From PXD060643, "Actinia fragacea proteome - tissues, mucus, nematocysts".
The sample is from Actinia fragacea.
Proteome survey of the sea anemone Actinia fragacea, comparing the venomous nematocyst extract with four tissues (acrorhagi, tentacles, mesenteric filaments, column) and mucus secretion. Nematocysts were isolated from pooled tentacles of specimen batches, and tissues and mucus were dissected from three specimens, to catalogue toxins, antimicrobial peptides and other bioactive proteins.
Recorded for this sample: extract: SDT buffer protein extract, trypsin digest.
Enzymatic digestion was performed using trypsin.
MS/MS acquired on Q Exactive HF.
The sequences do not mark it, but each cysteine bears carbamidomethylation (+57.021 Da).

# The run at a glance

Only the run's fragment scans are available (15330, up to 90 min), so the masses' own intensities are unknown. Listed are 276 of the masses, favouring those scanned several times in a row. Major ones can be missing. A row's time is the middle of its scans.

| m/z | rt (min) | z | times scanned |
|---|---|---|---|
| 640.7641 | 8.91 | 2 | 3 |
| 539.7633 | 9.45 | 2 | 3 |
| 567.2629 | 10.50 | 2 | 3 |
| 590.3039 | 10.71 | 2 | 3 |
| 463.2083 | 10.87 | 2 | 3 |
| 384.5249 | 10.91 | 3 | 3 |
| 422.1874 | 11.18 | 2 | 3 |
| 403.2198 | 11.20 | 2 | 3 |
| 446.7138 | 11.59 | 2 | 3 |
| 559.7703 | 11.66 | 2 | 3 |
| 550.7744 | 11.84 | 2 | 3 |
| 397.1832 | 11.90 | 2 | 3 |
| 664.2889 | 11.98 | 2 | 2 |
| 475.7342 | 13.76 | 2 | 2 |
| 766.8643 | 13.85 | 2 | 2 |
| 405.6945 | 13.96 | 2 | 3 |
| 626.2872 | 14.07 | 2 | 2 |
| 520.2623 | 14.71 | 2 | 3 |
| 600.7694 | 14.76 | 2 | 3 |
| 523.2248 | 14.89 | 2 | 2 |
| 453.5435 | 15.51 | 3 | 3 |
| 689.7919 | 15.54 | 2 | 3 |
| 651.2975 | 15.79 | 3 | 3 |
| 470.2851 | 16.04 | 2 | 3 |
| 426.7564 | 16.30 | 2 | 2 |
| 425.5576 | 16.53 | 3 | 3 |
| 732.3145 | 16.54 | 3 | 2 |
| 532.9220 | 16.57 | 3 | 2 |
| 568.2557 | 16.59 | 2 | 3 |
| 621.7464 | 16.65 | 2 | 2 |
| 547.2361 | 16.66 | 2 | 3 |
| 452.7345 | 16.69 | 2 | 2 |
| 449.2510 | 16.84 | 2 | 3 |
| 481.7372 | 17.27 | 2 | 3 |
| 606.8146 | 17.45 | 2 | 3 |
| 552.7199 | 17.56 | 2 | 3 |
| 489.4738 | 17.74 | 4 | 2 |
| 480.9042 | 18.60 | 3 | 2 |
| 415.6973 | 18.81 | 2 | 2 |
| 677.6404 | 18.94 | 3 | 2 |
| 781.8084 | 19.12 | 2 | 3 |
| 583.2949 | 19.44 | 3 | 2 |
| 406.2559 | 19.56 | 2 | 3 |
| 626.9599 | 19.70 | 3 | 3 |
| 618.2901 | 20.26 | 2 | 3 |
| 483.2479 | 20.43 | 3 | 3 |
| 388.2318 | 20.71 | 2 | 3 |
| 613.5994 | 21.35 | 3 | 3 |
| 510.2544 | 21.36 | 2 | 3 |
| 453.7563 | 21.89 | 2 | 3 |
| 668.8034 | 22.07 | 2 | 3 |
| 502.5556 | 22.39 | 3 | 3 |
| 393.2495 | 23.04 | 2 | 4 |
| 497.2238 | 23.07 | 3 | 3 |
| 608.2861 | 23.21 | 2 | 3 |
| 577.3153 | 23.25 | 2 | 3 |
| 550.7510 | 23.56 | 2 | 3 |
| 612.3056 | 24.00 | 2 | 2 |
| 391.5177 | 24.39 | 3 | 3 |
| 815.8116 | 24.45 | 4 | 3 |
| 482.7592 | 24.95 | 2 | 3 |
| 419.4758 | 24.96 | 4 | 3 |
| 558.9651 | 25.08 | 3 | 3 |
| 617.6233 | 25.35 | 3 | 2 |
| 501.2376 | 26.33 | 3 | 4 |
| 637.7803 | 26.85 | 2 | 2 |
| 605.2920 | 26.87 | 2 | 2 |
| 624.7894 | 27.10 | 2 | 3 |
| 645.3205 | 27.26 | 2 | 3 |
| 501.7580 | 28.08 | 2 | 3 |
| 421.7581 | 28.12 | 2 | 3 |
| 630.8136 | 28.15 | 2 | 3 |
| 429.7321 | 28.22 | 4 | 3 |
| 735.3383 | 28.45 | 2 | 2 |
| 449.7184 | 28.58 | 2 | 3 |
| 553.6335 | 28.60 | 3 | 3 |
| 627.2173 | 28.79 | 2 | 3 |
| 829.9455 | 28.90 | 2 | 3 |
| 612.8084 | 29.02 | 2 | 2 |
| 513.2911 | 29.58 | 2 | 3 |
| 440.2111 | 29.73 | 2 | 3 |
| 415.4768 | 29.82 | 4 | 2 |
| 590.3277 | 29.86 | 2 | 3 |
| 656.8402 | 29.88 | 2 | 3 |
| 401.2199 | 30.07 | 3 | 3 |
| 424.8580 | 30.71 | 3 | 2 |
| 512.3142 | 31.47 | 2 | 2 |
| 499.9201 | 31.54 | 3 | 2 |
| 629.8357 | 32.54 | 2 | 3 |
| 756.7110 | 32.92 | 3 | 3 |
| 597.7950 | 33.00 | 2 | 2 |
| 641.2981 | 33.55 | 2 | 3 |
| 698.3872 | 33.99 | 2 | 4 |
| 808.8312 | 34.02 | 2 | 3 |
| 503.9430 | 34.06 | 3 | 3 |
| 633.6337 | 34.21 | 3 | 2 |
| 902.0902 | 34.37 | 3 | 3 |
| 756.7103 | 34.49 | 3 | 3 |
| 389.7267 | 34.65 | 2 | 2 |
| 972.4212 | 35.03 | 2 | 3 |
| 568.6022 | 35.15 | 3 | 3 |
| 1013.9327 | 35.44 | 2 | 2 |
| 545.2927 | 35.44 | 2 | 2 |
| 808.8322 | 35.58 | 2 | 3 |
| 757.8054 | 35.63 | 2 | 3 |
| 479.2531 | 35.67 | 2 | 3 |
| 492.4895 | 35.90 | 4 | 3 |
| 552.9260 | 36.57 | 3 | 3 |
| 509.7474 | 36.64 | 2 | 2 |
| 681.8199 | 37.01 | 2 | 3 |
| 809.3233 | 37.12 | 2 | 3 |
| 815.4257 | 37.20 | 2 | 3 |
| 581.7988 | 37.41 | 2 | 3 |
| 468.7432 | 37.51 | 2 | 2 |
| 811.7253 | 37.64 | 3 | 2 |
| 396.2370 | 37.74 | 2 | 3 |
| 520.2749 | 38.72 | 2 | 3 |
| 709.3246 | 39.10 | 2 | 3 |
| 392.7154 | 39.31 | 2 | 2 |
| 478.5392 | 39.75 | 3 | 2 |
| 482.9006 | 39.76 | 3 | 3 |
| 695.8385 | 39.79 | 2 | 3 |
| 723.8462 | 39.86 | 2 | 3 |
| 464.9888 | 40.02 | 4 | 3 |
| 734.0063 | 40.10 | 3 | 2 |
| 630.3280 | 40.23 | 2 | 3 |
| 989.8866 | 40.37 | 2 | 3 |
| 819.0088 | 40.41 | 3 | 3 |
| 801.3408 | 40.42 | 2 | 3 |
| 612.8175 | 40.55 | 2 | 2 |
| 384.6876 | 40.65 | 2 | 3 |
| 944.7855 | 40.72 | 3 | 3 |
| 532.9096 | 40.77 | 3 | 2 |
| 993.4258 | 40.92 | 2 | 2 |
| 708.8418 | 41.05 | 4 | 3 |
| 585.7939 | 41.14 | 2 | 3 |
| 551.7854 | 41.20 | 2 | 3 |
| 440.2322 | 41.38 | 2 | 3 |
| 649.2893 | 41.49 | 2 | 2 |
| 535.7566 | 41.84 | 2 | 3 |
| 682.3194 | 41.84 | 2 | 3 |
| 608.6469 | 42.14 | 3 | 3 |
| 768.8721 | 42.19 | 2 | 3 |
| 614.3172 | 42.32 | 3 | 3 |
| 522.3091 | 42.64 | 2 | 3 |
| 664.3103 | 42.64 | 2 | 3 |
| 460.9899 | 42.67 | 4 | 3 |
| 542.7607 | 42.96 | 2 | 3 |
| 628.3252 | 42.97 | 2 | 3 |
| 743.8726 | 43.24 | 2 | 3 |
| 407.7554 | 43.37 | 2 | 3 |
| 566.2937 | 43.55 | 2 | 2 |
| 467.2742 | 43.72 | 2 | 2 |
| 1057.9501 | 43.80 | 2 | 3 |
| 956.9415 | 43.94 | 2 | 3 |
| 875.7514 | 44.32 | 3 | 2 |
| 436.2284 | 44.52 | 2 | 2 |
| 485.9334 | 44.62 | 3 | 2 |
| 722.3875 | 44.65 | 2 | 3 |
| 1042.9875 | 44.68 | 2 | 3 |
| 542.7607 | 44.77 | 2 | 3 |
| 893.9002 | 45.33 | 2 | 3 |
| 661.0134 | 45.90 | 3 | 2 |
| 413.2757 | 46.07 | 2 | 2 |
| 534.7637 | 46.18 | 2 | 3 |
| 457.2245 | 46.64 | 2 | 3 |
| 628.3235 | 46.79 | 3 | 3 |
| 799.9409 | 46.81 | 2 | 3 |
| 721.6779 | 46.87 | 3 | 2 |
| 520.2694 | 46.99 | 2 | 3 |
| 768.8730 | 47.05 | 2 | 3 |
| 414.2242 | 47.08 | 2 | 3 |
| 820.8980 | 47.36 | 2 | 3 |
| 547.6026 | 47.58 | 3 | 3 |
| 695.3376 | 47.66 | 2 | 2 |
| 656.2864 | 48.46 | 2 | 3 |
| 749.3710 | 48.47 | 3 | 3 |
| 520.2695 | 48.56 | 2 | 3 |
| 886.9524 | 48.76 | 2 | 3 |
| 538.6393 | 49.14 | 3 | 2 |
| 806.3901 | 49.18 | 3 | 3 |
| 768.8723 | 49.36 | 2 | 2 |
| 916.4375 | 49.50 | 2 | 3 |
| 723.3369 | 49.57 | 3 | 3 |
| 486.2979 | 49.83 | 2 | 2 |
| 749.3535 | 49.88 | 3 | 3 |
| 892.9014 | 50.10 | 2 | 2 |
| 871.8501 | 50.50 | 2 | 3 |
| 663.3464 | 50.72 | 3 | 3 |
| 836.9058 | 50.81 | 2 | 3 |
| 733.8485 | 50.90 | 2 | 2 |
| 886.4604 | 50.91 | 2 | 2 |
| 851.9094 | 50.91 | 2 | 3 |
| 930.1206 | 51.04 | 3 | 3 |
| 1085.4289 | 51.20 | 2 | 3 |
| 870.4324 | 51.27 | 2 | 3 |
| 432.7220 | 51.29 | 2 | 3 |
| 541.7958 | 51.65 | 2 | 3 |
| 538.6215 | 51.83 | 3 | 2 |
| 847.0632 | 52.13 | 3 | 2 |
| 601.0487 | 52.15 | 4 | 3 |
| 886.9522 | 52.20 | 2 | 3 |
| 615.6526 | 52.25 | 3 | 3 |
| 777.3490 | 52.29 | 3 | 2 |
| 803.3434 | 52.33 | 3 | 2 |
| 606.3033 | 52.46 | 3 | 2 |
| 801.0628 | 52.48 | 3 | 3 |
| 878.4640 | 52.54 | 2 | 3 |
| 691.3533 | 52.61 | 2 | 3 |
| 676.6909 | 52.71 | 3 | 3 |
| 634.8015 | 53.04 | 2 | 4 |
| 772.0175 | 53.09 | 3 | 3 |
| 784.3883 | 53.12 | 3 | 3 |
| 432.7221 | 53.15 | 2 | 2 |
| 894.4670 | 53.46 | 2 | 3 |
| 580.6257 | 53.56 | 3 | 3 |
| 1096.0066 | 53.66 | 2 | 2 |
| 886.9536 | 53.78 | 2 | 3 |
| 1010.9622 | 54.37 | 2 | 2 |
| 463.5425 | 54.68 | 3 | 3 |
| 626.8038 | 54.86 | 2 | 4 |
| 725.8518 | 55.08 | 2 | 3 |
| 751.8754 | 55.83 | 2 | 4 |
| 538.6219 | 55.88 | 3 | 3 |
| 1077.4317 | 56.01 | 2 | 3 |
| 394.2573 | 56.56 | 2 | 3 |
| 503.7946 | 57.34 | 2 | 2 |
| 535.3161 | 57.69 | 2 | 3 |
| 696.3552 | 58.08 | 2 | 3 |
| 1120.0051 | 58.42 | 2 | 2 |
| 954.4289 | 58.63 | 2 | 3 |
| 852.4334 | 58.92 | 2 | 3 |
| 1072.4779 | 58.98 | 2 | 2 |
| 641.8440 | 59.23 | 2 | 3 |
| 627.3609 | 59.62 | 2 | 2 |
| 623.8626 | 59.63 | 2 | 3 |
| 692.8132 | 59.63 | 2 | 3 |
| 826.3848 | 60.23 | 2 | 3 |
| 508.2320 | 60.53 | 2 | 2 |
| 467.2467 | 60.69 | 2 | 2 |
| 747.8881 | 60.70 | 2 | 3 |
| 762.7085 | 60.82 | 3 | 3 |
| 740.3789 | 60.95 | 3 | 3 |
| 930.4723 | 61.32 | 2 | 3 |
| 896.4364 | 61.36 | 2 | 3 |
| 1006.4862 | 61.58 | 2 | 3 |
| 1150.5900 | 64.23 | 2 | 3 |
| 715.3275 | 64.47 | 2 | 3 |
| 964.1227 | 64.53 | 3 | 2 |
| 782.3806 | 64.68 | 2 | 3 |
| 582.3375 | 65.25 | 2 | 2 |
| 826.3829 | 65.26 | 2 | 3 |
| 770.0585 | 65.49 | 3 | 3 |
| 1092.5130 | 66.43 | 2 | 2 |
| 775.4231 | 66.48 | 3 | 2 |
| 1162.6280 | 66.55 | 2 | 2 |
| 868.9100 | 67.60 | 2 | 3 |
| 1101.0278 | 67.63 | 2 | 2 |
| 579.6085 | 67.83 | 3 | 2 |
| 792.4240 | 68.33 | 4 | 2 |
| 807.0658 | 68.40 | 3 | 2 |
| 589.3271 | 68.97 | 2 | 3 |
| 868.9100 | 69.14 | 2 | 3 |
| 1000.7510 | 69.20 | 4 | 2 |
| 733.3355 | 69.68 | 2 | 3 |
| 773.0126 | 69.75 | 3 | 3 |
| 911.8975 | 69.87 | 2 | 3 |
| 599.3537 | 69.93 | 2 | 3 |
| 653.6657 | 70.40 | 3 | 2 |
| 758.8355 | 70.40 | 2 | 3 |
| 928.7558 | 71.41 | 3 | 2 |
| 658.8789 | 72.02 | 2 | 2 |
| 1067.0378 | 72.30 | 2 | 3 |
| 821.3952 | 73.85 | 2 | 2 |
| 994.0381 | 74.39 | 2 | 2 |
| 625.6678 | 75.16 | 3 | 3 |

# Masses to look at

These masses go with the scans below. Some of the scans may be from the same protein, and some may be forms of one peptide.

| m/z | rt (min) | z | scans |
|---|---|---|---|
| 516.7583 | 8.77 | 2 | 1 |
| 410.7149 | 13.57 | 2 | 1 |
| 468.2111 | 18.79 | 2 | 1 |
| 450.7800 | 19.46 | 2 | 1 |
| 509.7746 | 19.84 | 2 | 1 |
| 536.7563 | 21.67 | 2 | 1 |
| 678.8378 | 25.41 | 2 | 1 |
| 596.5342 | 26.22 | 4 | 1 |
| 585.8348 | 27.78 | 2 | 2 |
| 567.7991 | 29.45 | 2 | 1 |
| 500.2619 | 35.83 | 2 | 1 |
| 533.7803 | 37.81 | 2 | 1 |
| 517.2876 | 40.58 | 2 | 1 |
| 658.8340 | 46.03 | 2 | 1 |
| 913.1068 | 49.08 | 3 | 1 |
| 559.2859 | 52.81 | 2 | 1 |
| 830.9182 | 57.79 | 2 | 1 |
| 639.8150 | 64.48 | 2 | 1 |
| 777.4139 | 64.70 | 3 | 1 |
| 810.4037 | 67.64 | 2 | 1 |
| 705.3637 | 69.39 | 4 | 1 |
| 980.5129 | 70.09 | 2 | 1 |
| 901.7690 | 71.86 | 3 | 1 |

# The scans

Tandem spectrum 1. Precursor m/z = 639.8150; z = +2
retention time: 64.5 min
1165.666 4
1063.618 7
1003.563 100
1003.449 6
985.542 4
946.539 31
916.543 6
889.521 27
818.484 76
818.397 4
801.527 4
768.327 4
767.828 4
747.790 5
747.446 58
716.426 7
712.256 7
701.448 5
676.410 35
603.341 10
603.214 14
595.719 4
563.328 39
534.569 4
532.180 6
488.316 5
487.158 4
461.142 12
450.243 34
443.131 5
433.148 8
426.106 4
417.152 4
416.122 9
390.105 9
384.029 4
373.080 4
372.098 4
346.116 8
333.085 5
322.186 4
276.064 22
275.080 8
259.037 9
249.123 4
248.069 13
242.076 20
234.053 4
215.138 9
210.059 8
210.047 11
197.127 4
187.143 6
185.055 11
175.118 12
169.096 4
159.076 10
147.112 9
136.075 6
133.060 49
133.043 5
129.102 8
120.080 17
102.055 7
ID: DCGGAAAILGAFR 99%
Source protein: Probable aminopeptidase NPEPL1 (LOC116306163, A0A6P8IY42, Actinia tenebrosa)
Ion assignments: y1 = 175.12, y2 = 322.19, y4 = 450.24, y5 = 563.33, y6 = 676.41, y7 = 747.45, y8 = 818.48, y9 = 889.52, y10 = 946.54, y11 = 1003.56, b2 = 276.06, b3 = 333.09, b4 = 390.11, b5 = 461.14, b6 = 532.18, b7 = 603.21, b4-H2O = 372.10, b5-H2O = 443.13, a2 = 248.07, a5 = 433.15, internal-CGG = 275.08, internal-CGGA = 346.12, immonium F = 120.08, immonium C(cam) = 133.04

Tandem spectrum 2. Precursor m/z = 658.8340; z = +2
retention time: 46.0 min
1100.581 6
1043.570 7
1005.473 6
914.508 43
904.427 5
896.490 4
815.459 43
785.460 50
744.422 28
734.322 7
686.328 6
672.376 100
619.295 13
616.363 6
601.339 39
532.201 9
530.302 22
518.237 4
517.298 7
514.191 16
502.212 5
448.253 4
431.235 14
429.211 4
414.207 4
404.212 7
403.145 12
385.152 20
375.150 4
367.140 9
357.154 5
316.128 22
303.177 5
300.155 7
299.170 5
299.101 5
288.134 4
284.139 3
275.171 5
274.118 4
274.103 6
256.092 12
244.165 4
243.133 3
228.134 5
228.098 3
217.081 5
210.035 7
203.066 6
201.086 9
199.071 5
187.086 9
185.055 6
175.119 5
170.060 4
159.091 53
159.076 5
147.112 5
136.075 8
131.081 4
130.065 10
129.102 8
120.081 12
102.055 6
ID: ESWEIAAVQAGR 99%
Source protein: Probable aminopeptidase NPEPL1 (LOC116306163, A0A6P8IY42, Actinia tenebrosa)
Ion assignments: y1 = 175.12, y3 = 303.18, y4 = 431.24, y5 = 530.30, y6 = 601.34, y7 = 672.38, y8 = 785.46, y9 = 914.51, y10 = 1100.58, b2 = 217.08, b4 = 532.20, y4-NH3 = 414.21, y9-H2O = 896.49, b2-H2O = 199.07, b3-H2O = 385.15, b4-H2O = 514.19, a1 = 102.06, internal-VQ = 228.13, internal-EI = 243.13, internal-SW = 274.12, internal-WE-CO = 288.13, internal-AVQ = 299.17, internal-WE = 316.13, internal-WEI = 429.21, immonium W = 159.09

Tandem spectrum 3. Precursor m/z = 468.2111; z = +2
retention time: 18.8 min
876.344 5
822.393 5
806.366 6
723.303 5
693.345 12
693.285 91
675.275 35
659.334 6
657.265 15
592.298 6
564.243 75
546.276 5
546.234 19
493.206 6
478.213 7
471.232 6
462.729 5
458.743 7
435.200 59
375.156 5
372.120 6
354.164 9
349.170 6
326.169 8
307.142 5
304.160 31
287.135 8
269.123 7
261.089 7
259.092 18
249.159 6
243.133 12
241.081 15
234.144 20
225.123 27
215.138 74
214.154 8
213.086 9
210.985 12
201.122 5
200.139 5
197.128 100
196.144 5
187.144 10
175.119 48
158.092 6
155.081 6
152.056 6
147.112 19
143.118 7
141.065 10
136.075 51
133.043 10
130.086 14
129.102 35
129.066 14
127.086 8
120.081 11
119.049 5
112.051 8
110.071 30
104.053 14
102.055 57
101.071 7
ID: ELEEMER 98%
Source protein: Trichohyalin-like isoform X1 (LOC116302387, A0A6P8IMB6, Actinia tenebrosa)
Ion assignments: y1 = 175.12, y2 = 304.16, y3 = 435.20, y4 = 564.24, y5 = 693.29, y6 = 806.37, b2 = 243.13, y1-NH3 = 158.09, y2-NH3 = 287.14, y4-H2O = 546.23, y5-H2O = 675.28, b2-H2O = 225.12, b3-H2O = 354.16, a1 = 102.06, a2 = 215.14, internal-EE-H2O = 241.08, internal-EE = 259.09, internal-EM = 261.09, immonium M = 104.05

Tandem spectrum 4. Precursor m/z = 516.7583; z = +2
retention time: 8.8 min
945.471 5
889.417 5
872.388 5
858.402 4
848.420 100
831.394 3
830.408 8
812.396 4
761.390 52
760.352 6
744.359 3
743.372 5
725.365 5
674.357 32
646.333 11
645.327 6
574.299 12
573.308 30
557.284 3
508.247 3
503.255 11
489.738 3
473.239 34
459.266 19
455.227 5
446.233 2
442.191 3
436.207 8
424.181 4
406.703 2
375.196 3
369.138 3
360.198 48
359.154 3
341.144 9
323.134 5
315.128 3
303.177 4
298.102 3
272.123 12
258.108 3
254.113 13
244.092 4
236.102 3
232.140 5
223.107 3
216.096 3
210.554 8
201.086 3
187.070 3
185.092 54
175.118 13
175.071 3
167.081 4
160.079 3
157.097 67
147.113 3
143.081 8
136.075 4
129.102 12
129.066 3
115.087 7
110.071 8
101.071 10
ID: SPSSTNVGAGR 99%
Source protein: Protein transport protein Sec61 subunit beta (LOC116295450, A0A6P8HUR7, Actinia tenebrosa)
Ion assignments: y1 = 175.12, y2 = 232.14, y3 = 303.18, y4 = 360.20, y5 = 459.27, y6 = 573.31, y7 = 674.36, y8 = 761.39, y9 = 848.42, y10 = 945.47, y10++ = 473.24, b2 = 185.09, b3 = 272.12, b4 = 359.15, y8-H2O = 743.37, y8-NH3 = 744.36, y9-H2O = 830.41, y9-NH3 = 831.39, b2-H2O = 167.08, b3-H2O = 254.11, b4-H2O = 341.14, b5-H2O = 442.19, a2 = 157.10, prec-NH3++ = 508.25, internal-GA-CO = 101.07, internal-GA = 129.07, internal-SS = 175.07, internal-TN = 216.10

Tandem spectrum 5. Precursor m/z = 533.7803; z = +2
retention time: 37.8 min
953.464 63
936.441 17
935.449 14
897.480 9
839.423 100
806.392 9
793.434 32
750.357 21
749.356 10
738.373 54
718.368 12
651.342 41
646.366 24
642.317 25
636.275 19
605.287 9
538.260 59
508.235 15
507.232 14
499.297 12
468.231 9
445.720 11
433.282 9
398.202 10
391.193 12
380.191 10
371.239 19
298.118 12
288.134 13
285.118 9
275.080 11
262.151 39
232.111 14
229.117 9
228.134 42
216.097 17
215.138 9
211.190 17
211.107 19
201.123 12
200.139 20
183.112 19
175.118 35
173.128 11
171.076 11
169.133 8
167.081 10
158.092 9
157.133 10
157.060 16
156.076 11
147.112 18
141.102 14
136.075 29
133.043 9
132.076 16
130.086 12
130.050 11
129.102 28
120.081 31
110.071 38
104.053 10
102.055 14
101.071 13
ID: INTSIFESR 99%
Source protein: Trichohyalin-like isoform X1 (LOC116302387, A0A6P8IMB6, Actinia tenebrosa)
Ion assignments: y1 = 175.12, y2 = 262.15, y3 = 391.19, y4 = 538.26, y5 = 651.34, y6 = 738.37, y7 = 839.42, y8 = 953.46, b2 = 228.13, y1-NH3 = 158.09, y8-H2O = 935.45, y8-NH3 = 936.44, y8-H2O++ = 468.23, b2-NH3 = 211.11, b4-H2O = 398.20, a2 = 200.14, internal-SI-CO = 173.13, internal-SI-H2O = 183.11, internal-SI = 201.12, internal-NT = 216.10, immonium E = 102.06, immonium F = 120.08

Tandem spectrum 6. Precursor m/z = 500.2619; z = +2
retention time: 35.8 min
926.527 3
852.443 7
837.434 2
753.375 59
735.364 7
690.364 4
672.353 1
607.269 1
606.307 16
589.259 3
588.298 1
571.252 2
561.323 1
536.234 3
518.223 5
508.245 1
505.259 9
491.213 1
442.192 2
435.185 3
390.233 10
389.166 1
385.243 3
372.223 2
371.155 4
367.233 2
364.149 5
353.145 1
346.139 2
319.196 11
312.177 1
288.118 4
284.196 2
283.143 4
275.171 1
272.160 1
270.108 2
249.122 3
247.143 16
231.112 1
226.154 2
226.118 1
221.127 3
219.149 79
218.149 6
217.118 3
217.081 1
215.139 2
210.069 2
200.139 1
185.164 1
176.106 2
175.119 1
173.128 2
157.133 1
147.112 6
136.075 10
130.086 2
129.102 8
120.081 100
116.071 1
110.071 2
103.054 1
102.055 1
ID: FVFTDATAK 99%
Source protein: Hemicentin-2-like (LOC116286844, A0A6P8H9X0, Actinia tenebrosa)
Ion assignments: y1 = 147.11, y2 = 218.15, y3 = 319.20, y4 = 390.23, y5 = 505.26, y6 = 606.31, y7 = 753.38, y8 = 852.44, b2 = 247.14, y1-H2O = 129.10, y1-NH3 = 130.09, y2-H2O = 200.14, y4-H2O = 372.22, y6-H2O = 588.30, y7-H2O = 735.36, a2 = 219.15, internal-TD = 217.08, internal-FT-CO = 221.13, internal-FT-H2O = 231.11, internal-FT = 249.12, internal-TDA-H2O = 270.11, internal-TDA = 288.12, internal-FTD-H2O = 346.14, internal-FTD = 364.15, internal-TDAT = 389.17, internal-FTDA = 435.19, immonium F = 120.08

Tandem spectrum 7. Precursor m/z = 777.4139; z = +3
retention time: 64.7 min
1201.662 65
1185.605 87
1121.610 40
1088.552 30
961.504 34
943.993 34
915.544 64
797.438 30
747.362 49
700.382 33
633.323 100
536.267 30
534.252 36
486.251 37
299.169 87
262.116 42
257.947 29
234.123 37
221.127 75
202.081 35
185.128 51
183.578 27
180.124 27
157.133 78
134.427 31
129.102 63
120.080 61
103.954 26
ID: LANFTILEKDPLEVNPM[Oxidation]EIK 90%
Source protein: Uncharacterized protein LOC116301762 (LOC116301762, A0A6P8IJX0, Actinia tenebrosa)
Ion assignments: y4 = 536.27, y5 = 633.32, y6 = 747.36, y9 = 1088.55, y10 = 1185.61, b2 = 185.13, b3 = 299.17, y1-H2O = 129.10, y10-CH4SO = 1121.61, a2 = 157.13, internal-NF-CO = 234.12, internal-NF = 262.12, internal-LEKD = 486.25, immonium F = 120.08

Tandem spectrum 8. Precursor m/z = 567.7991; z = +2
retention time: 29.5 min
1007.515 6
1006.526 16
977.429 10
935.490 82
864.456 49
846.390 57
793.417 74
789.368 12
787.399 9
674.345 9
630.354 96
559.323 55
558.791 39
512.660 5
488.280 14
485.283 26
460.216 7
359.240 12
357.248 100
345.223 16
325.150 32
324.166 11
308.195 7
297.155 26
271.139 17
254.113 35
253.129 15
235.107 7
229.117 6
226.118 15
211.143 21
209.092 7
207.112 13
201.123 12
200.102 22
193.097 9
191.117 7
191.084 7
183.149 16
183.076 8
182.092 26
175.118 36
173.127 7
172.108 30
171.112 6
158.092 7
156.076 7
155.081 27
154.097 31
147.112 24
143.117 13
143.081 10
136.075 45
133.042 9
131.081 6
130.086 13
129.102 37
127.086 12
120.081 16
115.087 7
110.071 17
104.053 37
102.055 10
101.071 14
ID: QAAAYAAELAR 99%
Source protein: Uncharacterized protein LOC116296441 (LOC116296441, A0A6P8HYA7, Actinia tenebrosa)
Ion assignments: y1 = 175.12, y3 = 359.24, y4 = 488.28, y5 = 559.32, y6 = 630.35, y7 = 793.42, y8 = 864.46, y9 = 935.49, y10 = 1006.53, b2 = 200.10, b3 = 271.14, y1-NH3 = 158.09, b2-H2O = 182.09, b2-NH3 = 183.08, b3-H2O = 253.13, b3-NH3 = 254.11, b4-H2O = 324.17, b4-NH3 = 325.15, a1 = 101.07, a2 = 172.11, prec-H2O++ = 558.79, internal-AA-CO = 115.09, internal-AA = 143.08, internal-AY-CO = 207.11, internal-AY = 235.11, immonium E = 102.06, immonium Y = 136.08

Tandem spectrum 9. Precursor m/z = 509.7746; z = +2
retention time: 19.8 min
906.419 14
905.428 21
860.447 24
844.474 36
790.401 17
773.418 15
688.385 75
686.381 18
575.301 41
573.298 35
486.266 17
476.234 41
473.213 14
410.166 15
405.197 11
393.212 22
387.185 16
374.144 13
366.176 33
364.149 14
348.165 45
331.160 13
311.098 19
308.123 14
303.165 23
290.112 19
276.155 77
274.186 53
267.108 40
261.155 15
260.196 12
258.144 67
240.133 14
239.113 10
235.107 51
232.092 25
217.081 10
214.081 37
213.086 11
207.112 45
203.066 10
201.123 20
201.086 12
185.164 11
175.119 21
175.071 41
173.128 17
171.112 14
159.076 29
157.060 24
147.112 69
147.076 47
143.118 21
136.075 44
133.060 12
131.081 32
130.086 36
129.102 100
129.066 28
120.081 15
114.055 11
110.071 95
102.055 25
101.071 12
ID: SSGVLVAEEK 99%
Source protein: Prefoldin subunit 2-like (LOC116291825, A0A6P8HEP8, Actinia tenebrosa)
Ion assignments: y1 = 147.11, y2 = 276.16, y3 = 405.20, y4 = 476.23, y5 = 575.30, y6 = 688.39, y8 = 844.47, b2 = 175.07, b3 = 232.09, b4 = 331.16, y1-H2O = 129.10, y1-NH3 = 130.09, y2-H2O = 258.14, y3-H2O = 387.19, b2-H2O = 157.06, b3-H2O = 214.08, a2 = 147.08, a4 = 303.17, immonium E = 102.06

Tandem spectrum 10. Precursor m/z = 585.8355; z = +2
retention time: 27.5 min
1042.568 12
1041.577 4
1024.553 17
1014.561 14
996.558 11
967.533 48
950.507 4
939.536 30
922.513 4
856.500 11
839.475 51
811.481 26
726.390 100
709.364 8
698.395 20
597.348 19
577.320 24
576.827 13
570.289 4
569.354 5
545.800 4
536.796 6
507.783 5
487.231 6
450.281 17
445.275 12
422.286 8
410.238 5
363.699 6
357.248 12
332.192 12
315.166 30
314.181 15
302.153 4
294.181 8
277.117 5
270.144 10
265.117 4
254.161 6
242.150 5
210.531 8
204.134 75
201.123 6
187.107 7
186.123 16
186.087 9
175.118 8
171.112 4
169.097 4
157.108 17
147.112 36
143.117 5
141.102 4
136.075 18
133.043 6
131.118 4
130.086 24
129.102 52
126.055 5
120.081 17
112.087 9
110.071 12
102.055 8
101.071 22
ID: RPPVFELQGK 99%
Source protein: Adenylyl cyclase-associated protein (LOC116292297, A0A6P8HGA7, Actinia tenebrosa)
Ion assignments: y1 = 147.11, y2 = 204.13, y3 = 332.19, y4 = 445.28, y9 = 1014.56, y9++ = 507.78, b2 = 254.16, b4 = 450.28, b5 = 597.35, b6 = 726.39, b6++ = 363.70, b7 = 839.48, b8 = 967.53, b9 = 1024.55, y1-H2O = 129.10, y1-NH3 = 130.09, y2-H2O = 186.12, y2-NH3 = 187.11, y3-H2O = 314.18, y3-NH3 = 315.17, b6-NH3 = 709.36, b8-NH3 = 950.51, a4 = 422.29, a5 = 569.35, a6 = 698.40, a7 = 811.48, a8 = 939.54, a9 = 996.56, prec-H2O++ = 576.83, prec-NH3++ = 577.32, internal-QG = 186.09, internal-LQ = 242.15, internal-FE = 277.12, internal-PPV = 294.18, internal-PPVFE = 570.29, immonium Q = 101.07, immonium E = 102.06, immonium R-NH3 = 112.09, immonium F = 120.08

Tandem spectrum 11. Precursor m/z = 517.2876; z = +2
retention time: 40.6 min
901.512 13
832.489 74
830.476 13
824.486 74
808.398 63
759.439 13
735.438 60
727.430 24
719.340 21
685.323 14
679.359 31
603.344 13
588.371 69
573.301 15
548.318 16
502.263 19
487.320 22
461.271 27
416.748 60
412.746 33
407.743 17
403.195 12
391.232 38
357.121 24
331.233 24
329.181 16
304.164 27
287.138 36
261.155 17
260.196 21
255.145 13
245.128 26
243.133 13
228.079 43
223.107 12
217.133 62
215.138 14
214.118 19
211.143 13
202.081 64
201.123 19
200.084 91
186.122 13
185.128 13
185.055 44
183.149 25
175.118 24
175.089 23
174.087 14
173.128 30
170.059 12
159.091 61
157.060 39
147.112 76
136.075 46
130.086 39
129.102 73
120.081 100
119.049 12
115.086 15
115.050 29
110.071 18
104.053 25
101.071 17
ID: SNPFTGVALK 99%
Source protein: Brain-specific angiogenesis inhibitor 1-associated protein 2-like protein 2 (LOC116293021, A0A6P8HML9, Actinia tenebrosa)
Ion assignments: y1 = 147.11, y2 = 260.20, y3 = 331.23, y5 = 487.32, y6 = 588.37, y7 = 735.44, y8 = 832.49, y8++ = 416.75, b2 = 202.08, y1-H2O = 129.10, y1-NH3 = 130.09, y8-H2O++ = 407.74, b2-NH3 = 185.06, b7-H2O = 685.32, a2 = 174.09, internal-TGVA = 329.18, internal-PFTG = 403.20, internal-PFTGV = 502.26, internal-PFTGVA = 573.30, immonium F = 120.08

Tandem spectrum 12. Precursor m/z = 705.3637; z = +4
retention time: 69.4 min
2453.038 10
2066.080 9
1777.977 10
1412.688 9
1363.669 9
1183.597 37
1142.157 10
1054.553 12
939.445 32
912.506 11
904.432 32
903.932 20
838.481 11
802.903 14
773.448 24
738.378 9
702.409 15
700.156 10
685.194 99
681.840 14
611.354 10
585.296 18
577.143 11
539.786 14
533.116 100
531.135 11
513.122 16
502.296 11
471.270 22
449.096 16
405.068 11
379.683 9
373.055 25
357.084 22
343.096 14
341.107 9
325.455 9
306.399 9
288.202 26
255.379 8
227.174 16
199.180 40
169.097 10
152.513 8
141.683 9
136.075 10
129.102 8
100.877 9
ID: GREELPPAIFHDIESDAPAASLVDIR 90%
Source protein: Trichohyalin-like isoform X1 (LOC116302387, A0A6P8IMB6, Actinia tenebrosa)
Ion assignments: y2 = 288.20, y4 = 502.30, y6 = 702.41, y7 = 773.45, y9++ = 471.27, b5 = 585.30, b12++ = 681.84, b13++ = 738.38, b14++ = 802.90, b16++ = 903.93, b17++ = 939.45, b16++ 13C = 904.43

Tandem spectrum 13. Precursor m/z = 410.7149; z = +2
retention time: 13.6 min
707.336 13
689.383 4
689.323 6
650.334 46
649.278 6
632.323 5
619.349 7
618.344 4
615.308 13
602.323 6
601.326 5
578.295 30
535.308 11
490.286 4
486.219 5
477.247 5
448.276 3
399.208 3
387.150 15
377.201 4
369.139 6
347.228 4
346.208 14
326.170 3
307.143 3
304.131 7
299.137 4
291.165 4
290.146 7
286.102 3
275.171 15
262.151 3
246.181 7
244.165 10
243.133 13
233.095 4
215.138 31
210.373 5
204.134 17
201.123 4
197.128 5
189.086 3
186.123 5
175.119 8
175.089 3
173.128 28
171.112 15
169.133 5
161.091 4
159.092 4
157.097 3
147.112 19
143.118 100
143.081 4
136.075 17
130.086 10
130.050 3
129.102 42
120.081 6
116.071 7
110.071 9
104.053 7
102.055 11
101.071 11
ID: LETMAAGK 99%
Source protein: Adenylyl cyclase-associated protein (LOC116292297, A0A6P8HGA7, Actinia tenebrosa)
Ion assignments: y1 = 147.11, y2 = 204.13, y3 = 275.17, y4 = 346.21, y5 = 477.25, y6 = 578.30, y7 = 707.34, b2 = 243.13, y1-H2O = 129.10, y1-NH3 = 130.09, y2-H2O = 186.12, y7-H2O = 689.32, b3-H2O = 326.17, a2 = 215.14, internal-TMA = 304.13, immonium E = 102.06, immonium M = 104.05

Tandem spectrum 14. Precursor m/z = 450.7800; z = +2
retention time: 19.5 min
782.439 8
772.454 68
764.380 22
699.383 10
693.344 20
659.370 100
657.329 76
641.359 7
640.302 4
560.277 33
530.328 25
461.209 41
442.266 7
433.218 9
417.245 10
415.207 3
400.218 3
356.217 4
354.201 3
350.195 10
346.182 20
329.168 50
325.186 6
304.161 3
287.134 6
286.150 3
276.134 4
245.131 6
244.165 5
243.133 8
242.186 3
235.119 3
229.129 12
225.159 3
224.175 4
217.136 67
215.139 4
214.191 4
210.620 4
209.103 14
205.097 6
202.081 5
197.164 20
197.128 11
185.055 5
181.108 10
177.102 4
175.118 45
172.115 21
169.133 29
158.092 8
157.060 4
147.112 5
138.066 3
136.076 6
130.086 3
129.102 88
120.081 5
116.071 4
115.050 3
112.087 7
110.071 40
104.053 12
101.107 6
ID: KIEIIER 99%
Source protein: Trichohyalin-like isoform X1 (LOC116302387, A0A6P8IMB6, Actinia tenebrosa)
Ion assignments: y1 = 175.12, y2 = 304.16, y3 = 417.25, y4 = 530.33, y5 = 659.37, y6 = 772.45, b2 = 242.19, y1-NH3 = 158.09, y2-H2O = 286.15, y2-NH3 = 287.13, y3-NH3 = 400.22, y5-H2O = 641.36, b2-H2O = 224.18, b2-NH3 = 225.16, b3-NH3 = 354.20, a1 = 101.11, a2 = 214.19, prec-NH3++ = 442.27, internal-IEI = 356.22, immonium R-NH3 = 112.09

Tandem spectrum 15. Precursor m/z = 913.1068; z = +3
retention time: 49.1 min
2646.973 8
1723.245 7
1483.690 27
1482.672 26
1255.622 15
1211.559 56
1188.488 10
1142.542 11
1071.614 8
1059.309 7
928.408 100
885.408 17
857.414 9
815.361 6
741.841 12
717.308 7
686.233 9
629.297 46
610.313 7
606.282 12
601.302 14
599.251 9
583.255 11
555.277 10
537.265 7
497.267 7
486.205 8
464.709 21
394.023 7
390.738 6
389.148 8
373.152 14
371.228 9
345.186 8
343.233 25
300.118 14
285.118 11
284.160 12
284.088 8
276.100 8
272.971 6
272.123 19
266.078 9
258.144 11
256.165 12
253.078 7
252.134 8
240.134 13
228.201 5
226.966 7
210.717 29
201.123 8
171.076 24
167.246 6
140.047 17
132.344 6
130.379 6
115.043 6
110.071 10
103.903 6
ID: no confident match

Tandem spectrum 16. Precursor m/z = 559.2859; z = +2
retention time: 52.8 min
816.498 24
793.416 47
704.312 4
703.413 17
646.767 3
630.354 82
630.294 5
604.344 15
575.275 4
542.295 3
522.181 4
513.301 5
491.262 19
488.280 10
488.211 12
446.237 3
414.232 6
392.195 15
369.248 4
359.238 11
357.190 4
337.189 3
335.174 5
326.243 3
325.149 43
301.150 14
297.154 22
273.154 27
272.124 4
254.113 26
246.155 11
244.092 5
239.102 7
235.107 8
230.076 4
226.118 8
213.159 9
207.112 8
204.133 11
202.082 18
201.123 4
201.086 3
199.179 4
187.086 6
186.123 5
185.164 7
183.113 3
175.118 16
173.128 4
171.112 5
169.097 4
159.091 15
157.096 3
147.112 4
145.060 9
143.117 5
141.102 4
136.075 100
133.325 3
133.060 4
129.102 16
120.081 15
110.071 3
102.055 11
Against scan 8, this peptide measures about 17.03 Da lighter. Shared peaks include that scan's y1, y3, y4, y6 and y7. Moved by the same mass: that scan's b3 to 254.11.
ID: [Gln->pyro-Glu]-QAAAYAAELAR 99%
Source protein: Uncharacterized protein LOC116296441 (LOC116296441, A0A6P8HYA7, Actinia tenebrosa)
Ion assignments: y1 = 175.12, y2 = 246.16, y3 = 359.24, y4 = 488.28, y6 = 630.35, y7 = 793.42, b3 = 254.11, b4 = 325.15, b5 = 488.21, y5-NH3 = 542.30, a3 = 226.12, a4 = 297.15, internal-AE = 201.09, internal-AY-CO = 207.11, internal-AY = 235.11, internal-AAE = 272.12, immonium E = 102.06, immonium Y = 136.08
Probable second peptide in the scan: SGGVLVIVGMGK, 2+, precursor 558.83. Ions: b2 = 145.06, y1 = 147.11, b3 = 202.08, y2 = 204.13, b4 = 301.15, y3 = 335.17, y4 = 392.20, b5 = 414.23, y5 = 491.26, b6 = 513.30, y6 = 604.34, y7 = 703.41, y8 = 816.50

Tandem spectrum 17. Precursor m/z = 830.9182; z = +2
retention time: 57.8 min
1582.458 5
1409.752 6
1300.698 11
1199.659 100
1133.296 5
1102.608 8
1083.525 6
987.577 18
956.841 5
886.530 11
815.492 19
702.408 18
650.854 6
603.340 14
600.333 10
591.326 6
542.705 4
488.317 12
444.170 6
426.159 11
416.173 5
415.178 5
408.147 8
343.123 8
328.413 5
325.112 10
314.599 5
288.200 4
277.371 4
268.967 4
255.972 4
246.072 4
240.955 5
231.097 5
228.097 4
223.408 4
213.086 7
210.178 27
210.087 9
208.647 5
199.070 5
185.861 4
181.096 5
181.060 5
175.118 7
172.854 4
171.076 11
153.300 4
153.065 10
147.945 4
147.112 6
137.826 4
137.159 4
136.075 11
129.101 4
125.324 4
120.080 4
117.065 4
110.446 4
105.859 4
ID: ESGSTPDTALVDLSLR 90%
Source protein: Trichohyalin-like isoform X1 (LOC116302387, A0A6P8IMB6, Actinia tenebrosa)
Ion assignments: y1 = 175.12, y2 = 288.20, y4 = 488.32, y5 = 603.34, y6 = 702.41, y7 = 815.49, y8 = 886.53, y9 = 987.58, y10 = 1102.61, y11 = 1199.66, y11++ = 600.33, y12 = 1300.70, y12++ = 650.85, y11-H2O++ = 591.33, b2-H2O = 199.07, b4-H2O = 343.12, b5-H2O = 444.17, internal-PD = 213.09, internal-TPDT = 415.18

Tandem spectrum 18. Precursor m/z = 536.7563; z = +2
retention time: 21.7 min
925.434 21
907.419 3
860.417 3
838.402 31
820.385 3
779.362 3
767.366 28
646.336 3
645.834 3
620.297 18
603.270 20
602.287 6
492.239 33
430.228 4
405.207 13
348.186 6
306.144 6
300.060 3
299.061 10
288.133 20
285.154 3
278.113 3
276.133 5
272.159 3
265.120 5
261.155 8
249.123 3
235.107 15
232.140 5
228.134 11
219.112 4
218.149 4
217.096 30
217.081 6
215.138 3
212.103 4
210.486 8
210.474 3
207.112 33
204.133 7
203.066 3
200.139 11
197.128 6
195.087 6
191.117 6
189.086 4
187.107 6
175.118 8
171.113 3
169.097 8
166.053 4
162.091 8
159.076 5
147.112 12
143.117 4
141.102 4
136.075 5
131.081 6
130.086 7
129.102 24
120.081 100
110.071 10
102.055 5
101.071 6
ID: FSAFQSGSGGK 99%
Source protein: Trichohyalin-like isoform X1 (LOC116302387, A0A6P8IMB6, Actinia tenebrosa)
Ion assignments: y1 = 147.11, y2 = 204.13, y3 = 261.16, y4 = 348.19, y5 = 405.21, y6 = 492.24, y7 = 620.30, y8 = 767.37, y9 = 838.40, y10 = 925.43, b2 = 235.11, b3 = 306.14, y1-H2O = 129.10, y1-NH3 = 130.09, y2-NH3 = 187.11, y7-H2O = 602.29, y7-NH3 = 603.27, y9-H2O = 820.39, y10-H2O = 907.42, b2-H2O = 217.10, b3-H2O = 288.13, a2 = 207.11, internal-SA-CO = 131.08, internal-SA = 159.08, internal-AF-CO = 191.12, internal-AF = 219.11, internal-FQ = 276.13, immonium Q = 101.07, immonium F = 120.08

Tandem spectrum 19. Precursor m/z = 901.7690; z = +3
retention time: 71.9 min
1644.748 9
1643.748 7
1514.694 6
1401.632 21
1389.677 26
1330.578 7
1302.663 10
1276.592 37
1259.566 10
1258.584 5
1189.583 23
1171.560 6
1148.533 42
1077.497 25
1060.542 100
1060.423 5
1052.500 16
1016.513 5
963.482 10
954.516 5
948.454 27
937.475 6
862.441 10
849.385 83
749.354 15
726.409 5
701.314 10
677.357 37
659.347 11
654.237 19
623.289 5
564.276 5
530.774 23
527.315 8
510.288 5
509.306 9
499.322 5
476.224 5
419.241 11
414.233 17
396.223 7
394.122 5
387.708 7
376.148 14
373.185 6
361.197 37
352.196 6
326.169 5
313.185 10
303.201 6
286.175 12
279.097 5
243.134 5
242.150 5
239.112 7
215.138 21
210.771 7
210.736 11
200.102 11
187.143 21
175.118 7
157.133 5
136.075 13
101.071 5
ID: HTLPDLPYDYDALEPTINTDIMR 99%
Source protein: Superoxide dismutase (LOC116292528, A0A6P8HSS1, Actinia tenebrosa)
Ion assignments: y1 = 175.12, y3 = 419.24, y6 = 749.35, y7 = 862.44, y8 = 963.48, y9 = 1060.54, y9++ = 530.77, y10 = 1189.58, y11 = 1302.66, b2 = 239.11, b3 = 352.20, b5 = 564.28, b6 = 677.36, b7++ = 387.71, b8 = 937.48, b9 = 1052.50, b11 = 1330.58, b12 = 1401.63, b12++ = 701.31, b14 = 1643.75, b6-H2O = 659.35, internal-TL-CO = 187.14, internal-TL = 215.14, internal-LE = 243.13, internal-YD = 279.10, internal-LPD = 326.17, internal-PYD = 376.15, internal-DYD = 394.12, internal-PYDYD = 654.24, immonium Y = 136.08, b14 13C = 1644.75

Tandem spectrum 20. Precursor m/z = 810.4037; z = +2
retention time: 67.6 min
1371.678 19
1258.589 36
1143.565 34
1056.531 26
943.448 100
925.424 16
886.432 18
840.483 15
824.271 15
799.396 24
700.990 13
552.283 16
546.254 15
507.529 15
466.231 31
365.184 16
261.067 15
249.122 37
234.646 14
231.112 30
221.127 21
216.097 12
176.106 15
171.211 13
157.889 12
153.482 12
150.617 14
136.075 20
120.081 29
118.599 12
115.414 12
ID: FTLDSLGSGLYTSMK 99%
Source protein: Hemicentin-2-like (LOC116286844, A0A6P8H9X0, Actinia tenebrosa)
Ion assignments: y3 = 365.18, y4 = 466.23, y7 = 799.40, y8 = 886.43, y9 = 943.45, y10 = 1056.53, y11 = 1143.57, y12 = 1258.59, y13 = 1371.68, b2 = 249.12, b2-H2O = 231.11, b5-H2O = 546.25, a2 = 221.13, immonium F = 120.08, immonium Y = 136.08

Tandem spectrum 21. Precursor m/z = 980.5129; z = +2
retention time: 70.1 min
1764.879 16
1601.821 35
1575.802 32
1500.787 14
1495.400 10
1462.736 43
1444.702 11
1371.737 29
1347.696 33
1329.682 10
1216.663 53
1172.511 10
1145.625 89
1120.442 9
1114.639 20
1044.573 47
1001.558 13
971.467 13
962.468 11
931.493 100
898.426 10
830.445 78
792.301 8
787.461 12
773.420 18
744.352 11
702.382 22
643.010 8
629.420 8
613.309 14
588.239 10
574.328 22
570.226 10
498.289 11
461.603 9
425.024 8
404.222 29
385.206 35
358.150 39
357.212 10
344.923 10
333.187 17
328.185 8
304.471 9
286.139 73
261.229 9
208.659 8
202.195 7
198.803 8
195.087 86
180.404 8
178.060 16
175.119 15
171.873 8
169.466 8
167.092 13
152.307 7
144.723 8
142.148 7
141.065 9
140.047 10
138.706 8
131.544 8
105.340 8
ID: ADVVLDMATLTGAQGIATGR 99%
Source protein: Probable aminopeptidase NPEPL1 (LOC116306163, A0A6P8IY42, Actinia tenebrosa)
Ion assignments: y1 = 175.12, y3 = 333.19, y4 = 404.22, y6 = 574.33, y7 = 702.38, y8 = 773.42, y9 = 830.45, y10 = 931.49, y11 = 1044.57, y12 = 1145.63, y13 = 1216.66, y14 = 1347.70, y15 = 1462.74, y16 = 1575.80, b3 = 286.14, b4 = 385.21, b5 = 498.29, b6 = 613.31, b7 = 744.35, y14-H2O = 1329.68, y15-H2O = 1444.70, b9-H2O = 898.43, a4 = 357.21, internal-VLD = 328.19
Probable second peptide in the scan: GHYTEGAELVDSVLDVVR, 2+, precursor 979.99. Ions: b2 = 195.09, b3 = 358.15, b5 = 588.24, y7 = 787.46, y9 = 1001.56, y10 = 1114.64, b11 = 1172.51, y13 = 1371.74, y14 = 1500.79, y15 = 1601.82

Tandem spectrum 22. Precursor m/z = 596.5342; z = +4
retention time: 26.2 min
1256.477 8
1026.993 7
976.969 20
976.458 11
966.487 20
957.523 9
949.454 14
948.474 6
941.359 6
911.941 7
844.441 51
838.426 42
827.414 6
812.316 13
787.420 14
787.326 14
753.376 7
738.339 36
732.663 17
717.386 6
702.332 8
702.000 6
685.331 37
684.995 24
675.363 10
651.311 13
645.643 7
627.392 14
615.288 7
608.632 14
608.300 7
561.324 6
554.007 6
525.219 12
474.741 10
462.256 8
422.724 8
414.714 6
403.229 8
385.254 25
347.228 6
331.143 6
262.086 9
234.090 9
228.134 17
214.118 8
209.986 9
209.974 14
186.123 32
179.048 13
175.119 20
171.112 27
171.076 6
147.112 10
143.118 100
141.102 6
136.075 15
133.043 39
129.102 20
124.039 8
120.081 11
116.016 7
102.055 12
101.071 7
ID: unidentified

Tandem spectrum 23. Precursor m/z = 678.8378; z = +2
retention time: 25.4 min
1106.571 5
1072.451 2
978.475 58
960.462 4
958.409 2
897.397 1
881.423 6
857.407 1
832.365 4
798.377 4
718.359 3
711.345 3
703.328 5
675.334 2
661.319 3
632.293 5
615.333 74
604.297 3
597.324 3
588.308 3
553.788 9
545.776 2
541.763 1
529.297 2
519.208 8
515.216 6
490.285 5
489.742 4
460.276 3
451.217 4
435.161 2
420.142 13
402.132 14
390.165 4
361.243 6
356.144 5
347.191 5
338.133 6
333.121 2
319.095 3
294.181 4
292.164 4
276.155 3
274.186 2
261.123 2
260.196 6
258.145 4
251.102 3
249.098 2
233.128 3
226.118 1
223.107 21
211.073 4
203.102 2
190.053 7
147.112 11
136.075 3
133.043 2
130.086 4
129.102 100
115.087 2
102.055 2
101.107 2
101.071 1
ID: SYKPYEELAEK 99%
Source protein: Hemicentin-2-like (LOC116286844, A0A6P8H9X0, Actinia tenebrosa)
Ion assignments: y1 = 147.11, y2 = 276.16, y3 = 347.19, y4 = 460.28, y6 = 718.36, y7 = 881.42, y8 = 978.48, y8++ = 489.74, y9 = 1106.57, y9++ = 553.79, b2 = 251.10, b7 = 897.40, y1-H2O = 129.10, y1-NH3 = 130.09, y2-H2O = 258.15, y8-H2O = 960.46, a2 = 223.11, internal-PYE = 390.17, internal-PYEE = 519.21, internal-PYEEL = 632.29, internal-PYEELA = 703.33, immonium K = 101.11, immonium E = 102.06, immonium Y = 136.08

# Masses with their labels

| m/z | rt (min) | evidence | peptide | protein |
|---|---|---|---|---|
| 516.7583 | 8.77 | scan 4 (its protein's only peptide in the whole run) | SPSSTNVGAGR | Protein transport protein Sec61 subunit beta (A0A6P8HUR7) (rests on one peptide) |
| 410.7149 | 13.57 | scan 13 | LETMAAGK | Adenylyl cyclase-associated protein (A0A6P8HGA7) |
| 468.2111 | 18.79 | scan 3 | ELEEMER | Trichohyalin-like isoform X1 (A0A6P8IMB6) |
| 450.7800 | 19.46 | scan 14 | KIEIIER | Trichohyalin-like isoform X1 (A0A6P8IMB6) |
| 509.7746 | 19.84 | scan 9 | SSGVLVAEEK | Prefoldin subunit 2-like (A0A6P8HEP8) |
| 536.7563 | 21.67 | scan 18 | FSAFQSGSGGK | Trichohyalin-like isoform X1 (A0A6P8IMB6) |
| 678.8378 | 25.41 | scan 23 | SYKPYEELAEK | Hemicentin-2-like (A0A6P8H9X0) |
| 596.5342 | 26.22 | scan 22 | no label | - |
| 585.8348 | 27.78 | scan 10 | RPPVFELQGK | Adenylyl cyclase-associated protein (A0A6P8HGA7) |
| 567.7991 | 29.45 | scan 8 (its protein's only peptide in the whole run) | QAAAYAAELAR | Uncharacterized protein LOC116296441 (A0A6P8HYA7) (rests on one peptide) |
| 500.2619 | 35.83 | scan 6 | FVFTDATAK | Hemicentin-2-like (A0A6P8H9X0) |
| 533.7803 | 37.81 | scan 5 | INTSIFESR | Trichohyalin-like isoform X1 (A0A6P8IMB6) |
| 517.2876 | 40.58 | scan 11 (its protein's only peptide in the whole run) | SNPFTGVALK | Brain-specific angiogenesis inhibitor 1-associated protein 2-like protein 2 (A0A6P8HML9) (rests on one peptide) |
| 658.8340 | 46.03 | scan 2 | ESWEIAAVQAGR | Probable aminopeptidase NPEPL1 (A0A6P8IY42) |
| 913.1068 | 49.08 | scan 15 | no label | - |
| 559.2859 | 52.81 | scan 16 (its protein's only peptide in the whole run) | [Gln->pyro-Glu]-QAAAYAAELAR | Uncharacterized protein LOC116296441 (A0A6P8HYA7) (rests on one peptide) |
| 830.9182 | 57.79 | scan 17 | ESGSTPDTALVDLSLR | Trichohyalin-like isoform X1 (A0A6P8IMB6) |
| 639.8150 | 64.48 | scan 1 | DCGGAAAILGAFR | Probable aminopeptidase NPEPL1 (A0A6P8IY42) |
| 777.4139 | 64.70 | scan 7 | LANFTILEKDPLEVNPM[Oxidation]EIK | Uncharacterized protein LOC116301762 (A0A6P8IJX0) |
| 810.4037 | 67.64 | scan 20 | FTLDSLGSGLYTSMK | Hemicentin-2-like (A0A6P8H9X0) |
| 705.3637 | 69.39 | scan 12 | GREELPPAIFHDIESDAPAASLVDIR | Trichohyalin-like isoform X1 (A0A6P8IMB6) |
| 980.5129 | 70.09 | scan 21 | ADVVLDMATLTGAQGIATGR | Probable aminopeptidase NPEPL1 (A0A6P8IY42) |
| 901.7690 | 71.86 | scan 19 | HTLPDLPYDYDALEPTINTDIMR | Superoxide dismutase (A0A6P8HSS1) |

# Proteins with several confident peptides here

- Scans 1, 2 and 21: 3 peptides of Probable aminopeptidase NPEPL1 (LOC116306163, A0A6P8IY42, Actinia tenebrosa). These scans cover residues 277-289, 356-375 and 385-396 of its 503 residues.
- Scans 3, 5, 12, 14, 17 and 18: 6 peptides of Trichohyalin-like isoform X1 (LOC116302387, A0A6P8IMB6, Actinia tenebrosa). These scans cover residues 329-344, 809-834, 1141-1149, 1773-1779, 1841-1847 and 2585-2595 of its 2645 residues.
- Scans 6, 20 and 23: 3 peptides of Hemicentin-2-like (LOC116286844, A0A6P8H9X0, Actinia tenebrosa). These scans cover residues 44-58, 199-207 and 241-251 of its 601 residues.
- Scans 10 and 13: 2 peptides of Adenylyl cyclase-associated protein (LOC116292297, A0A6P8HGA7, Actinia tenebrosa). These scans cover residues 19-26 and 306-315 of its 461 residues.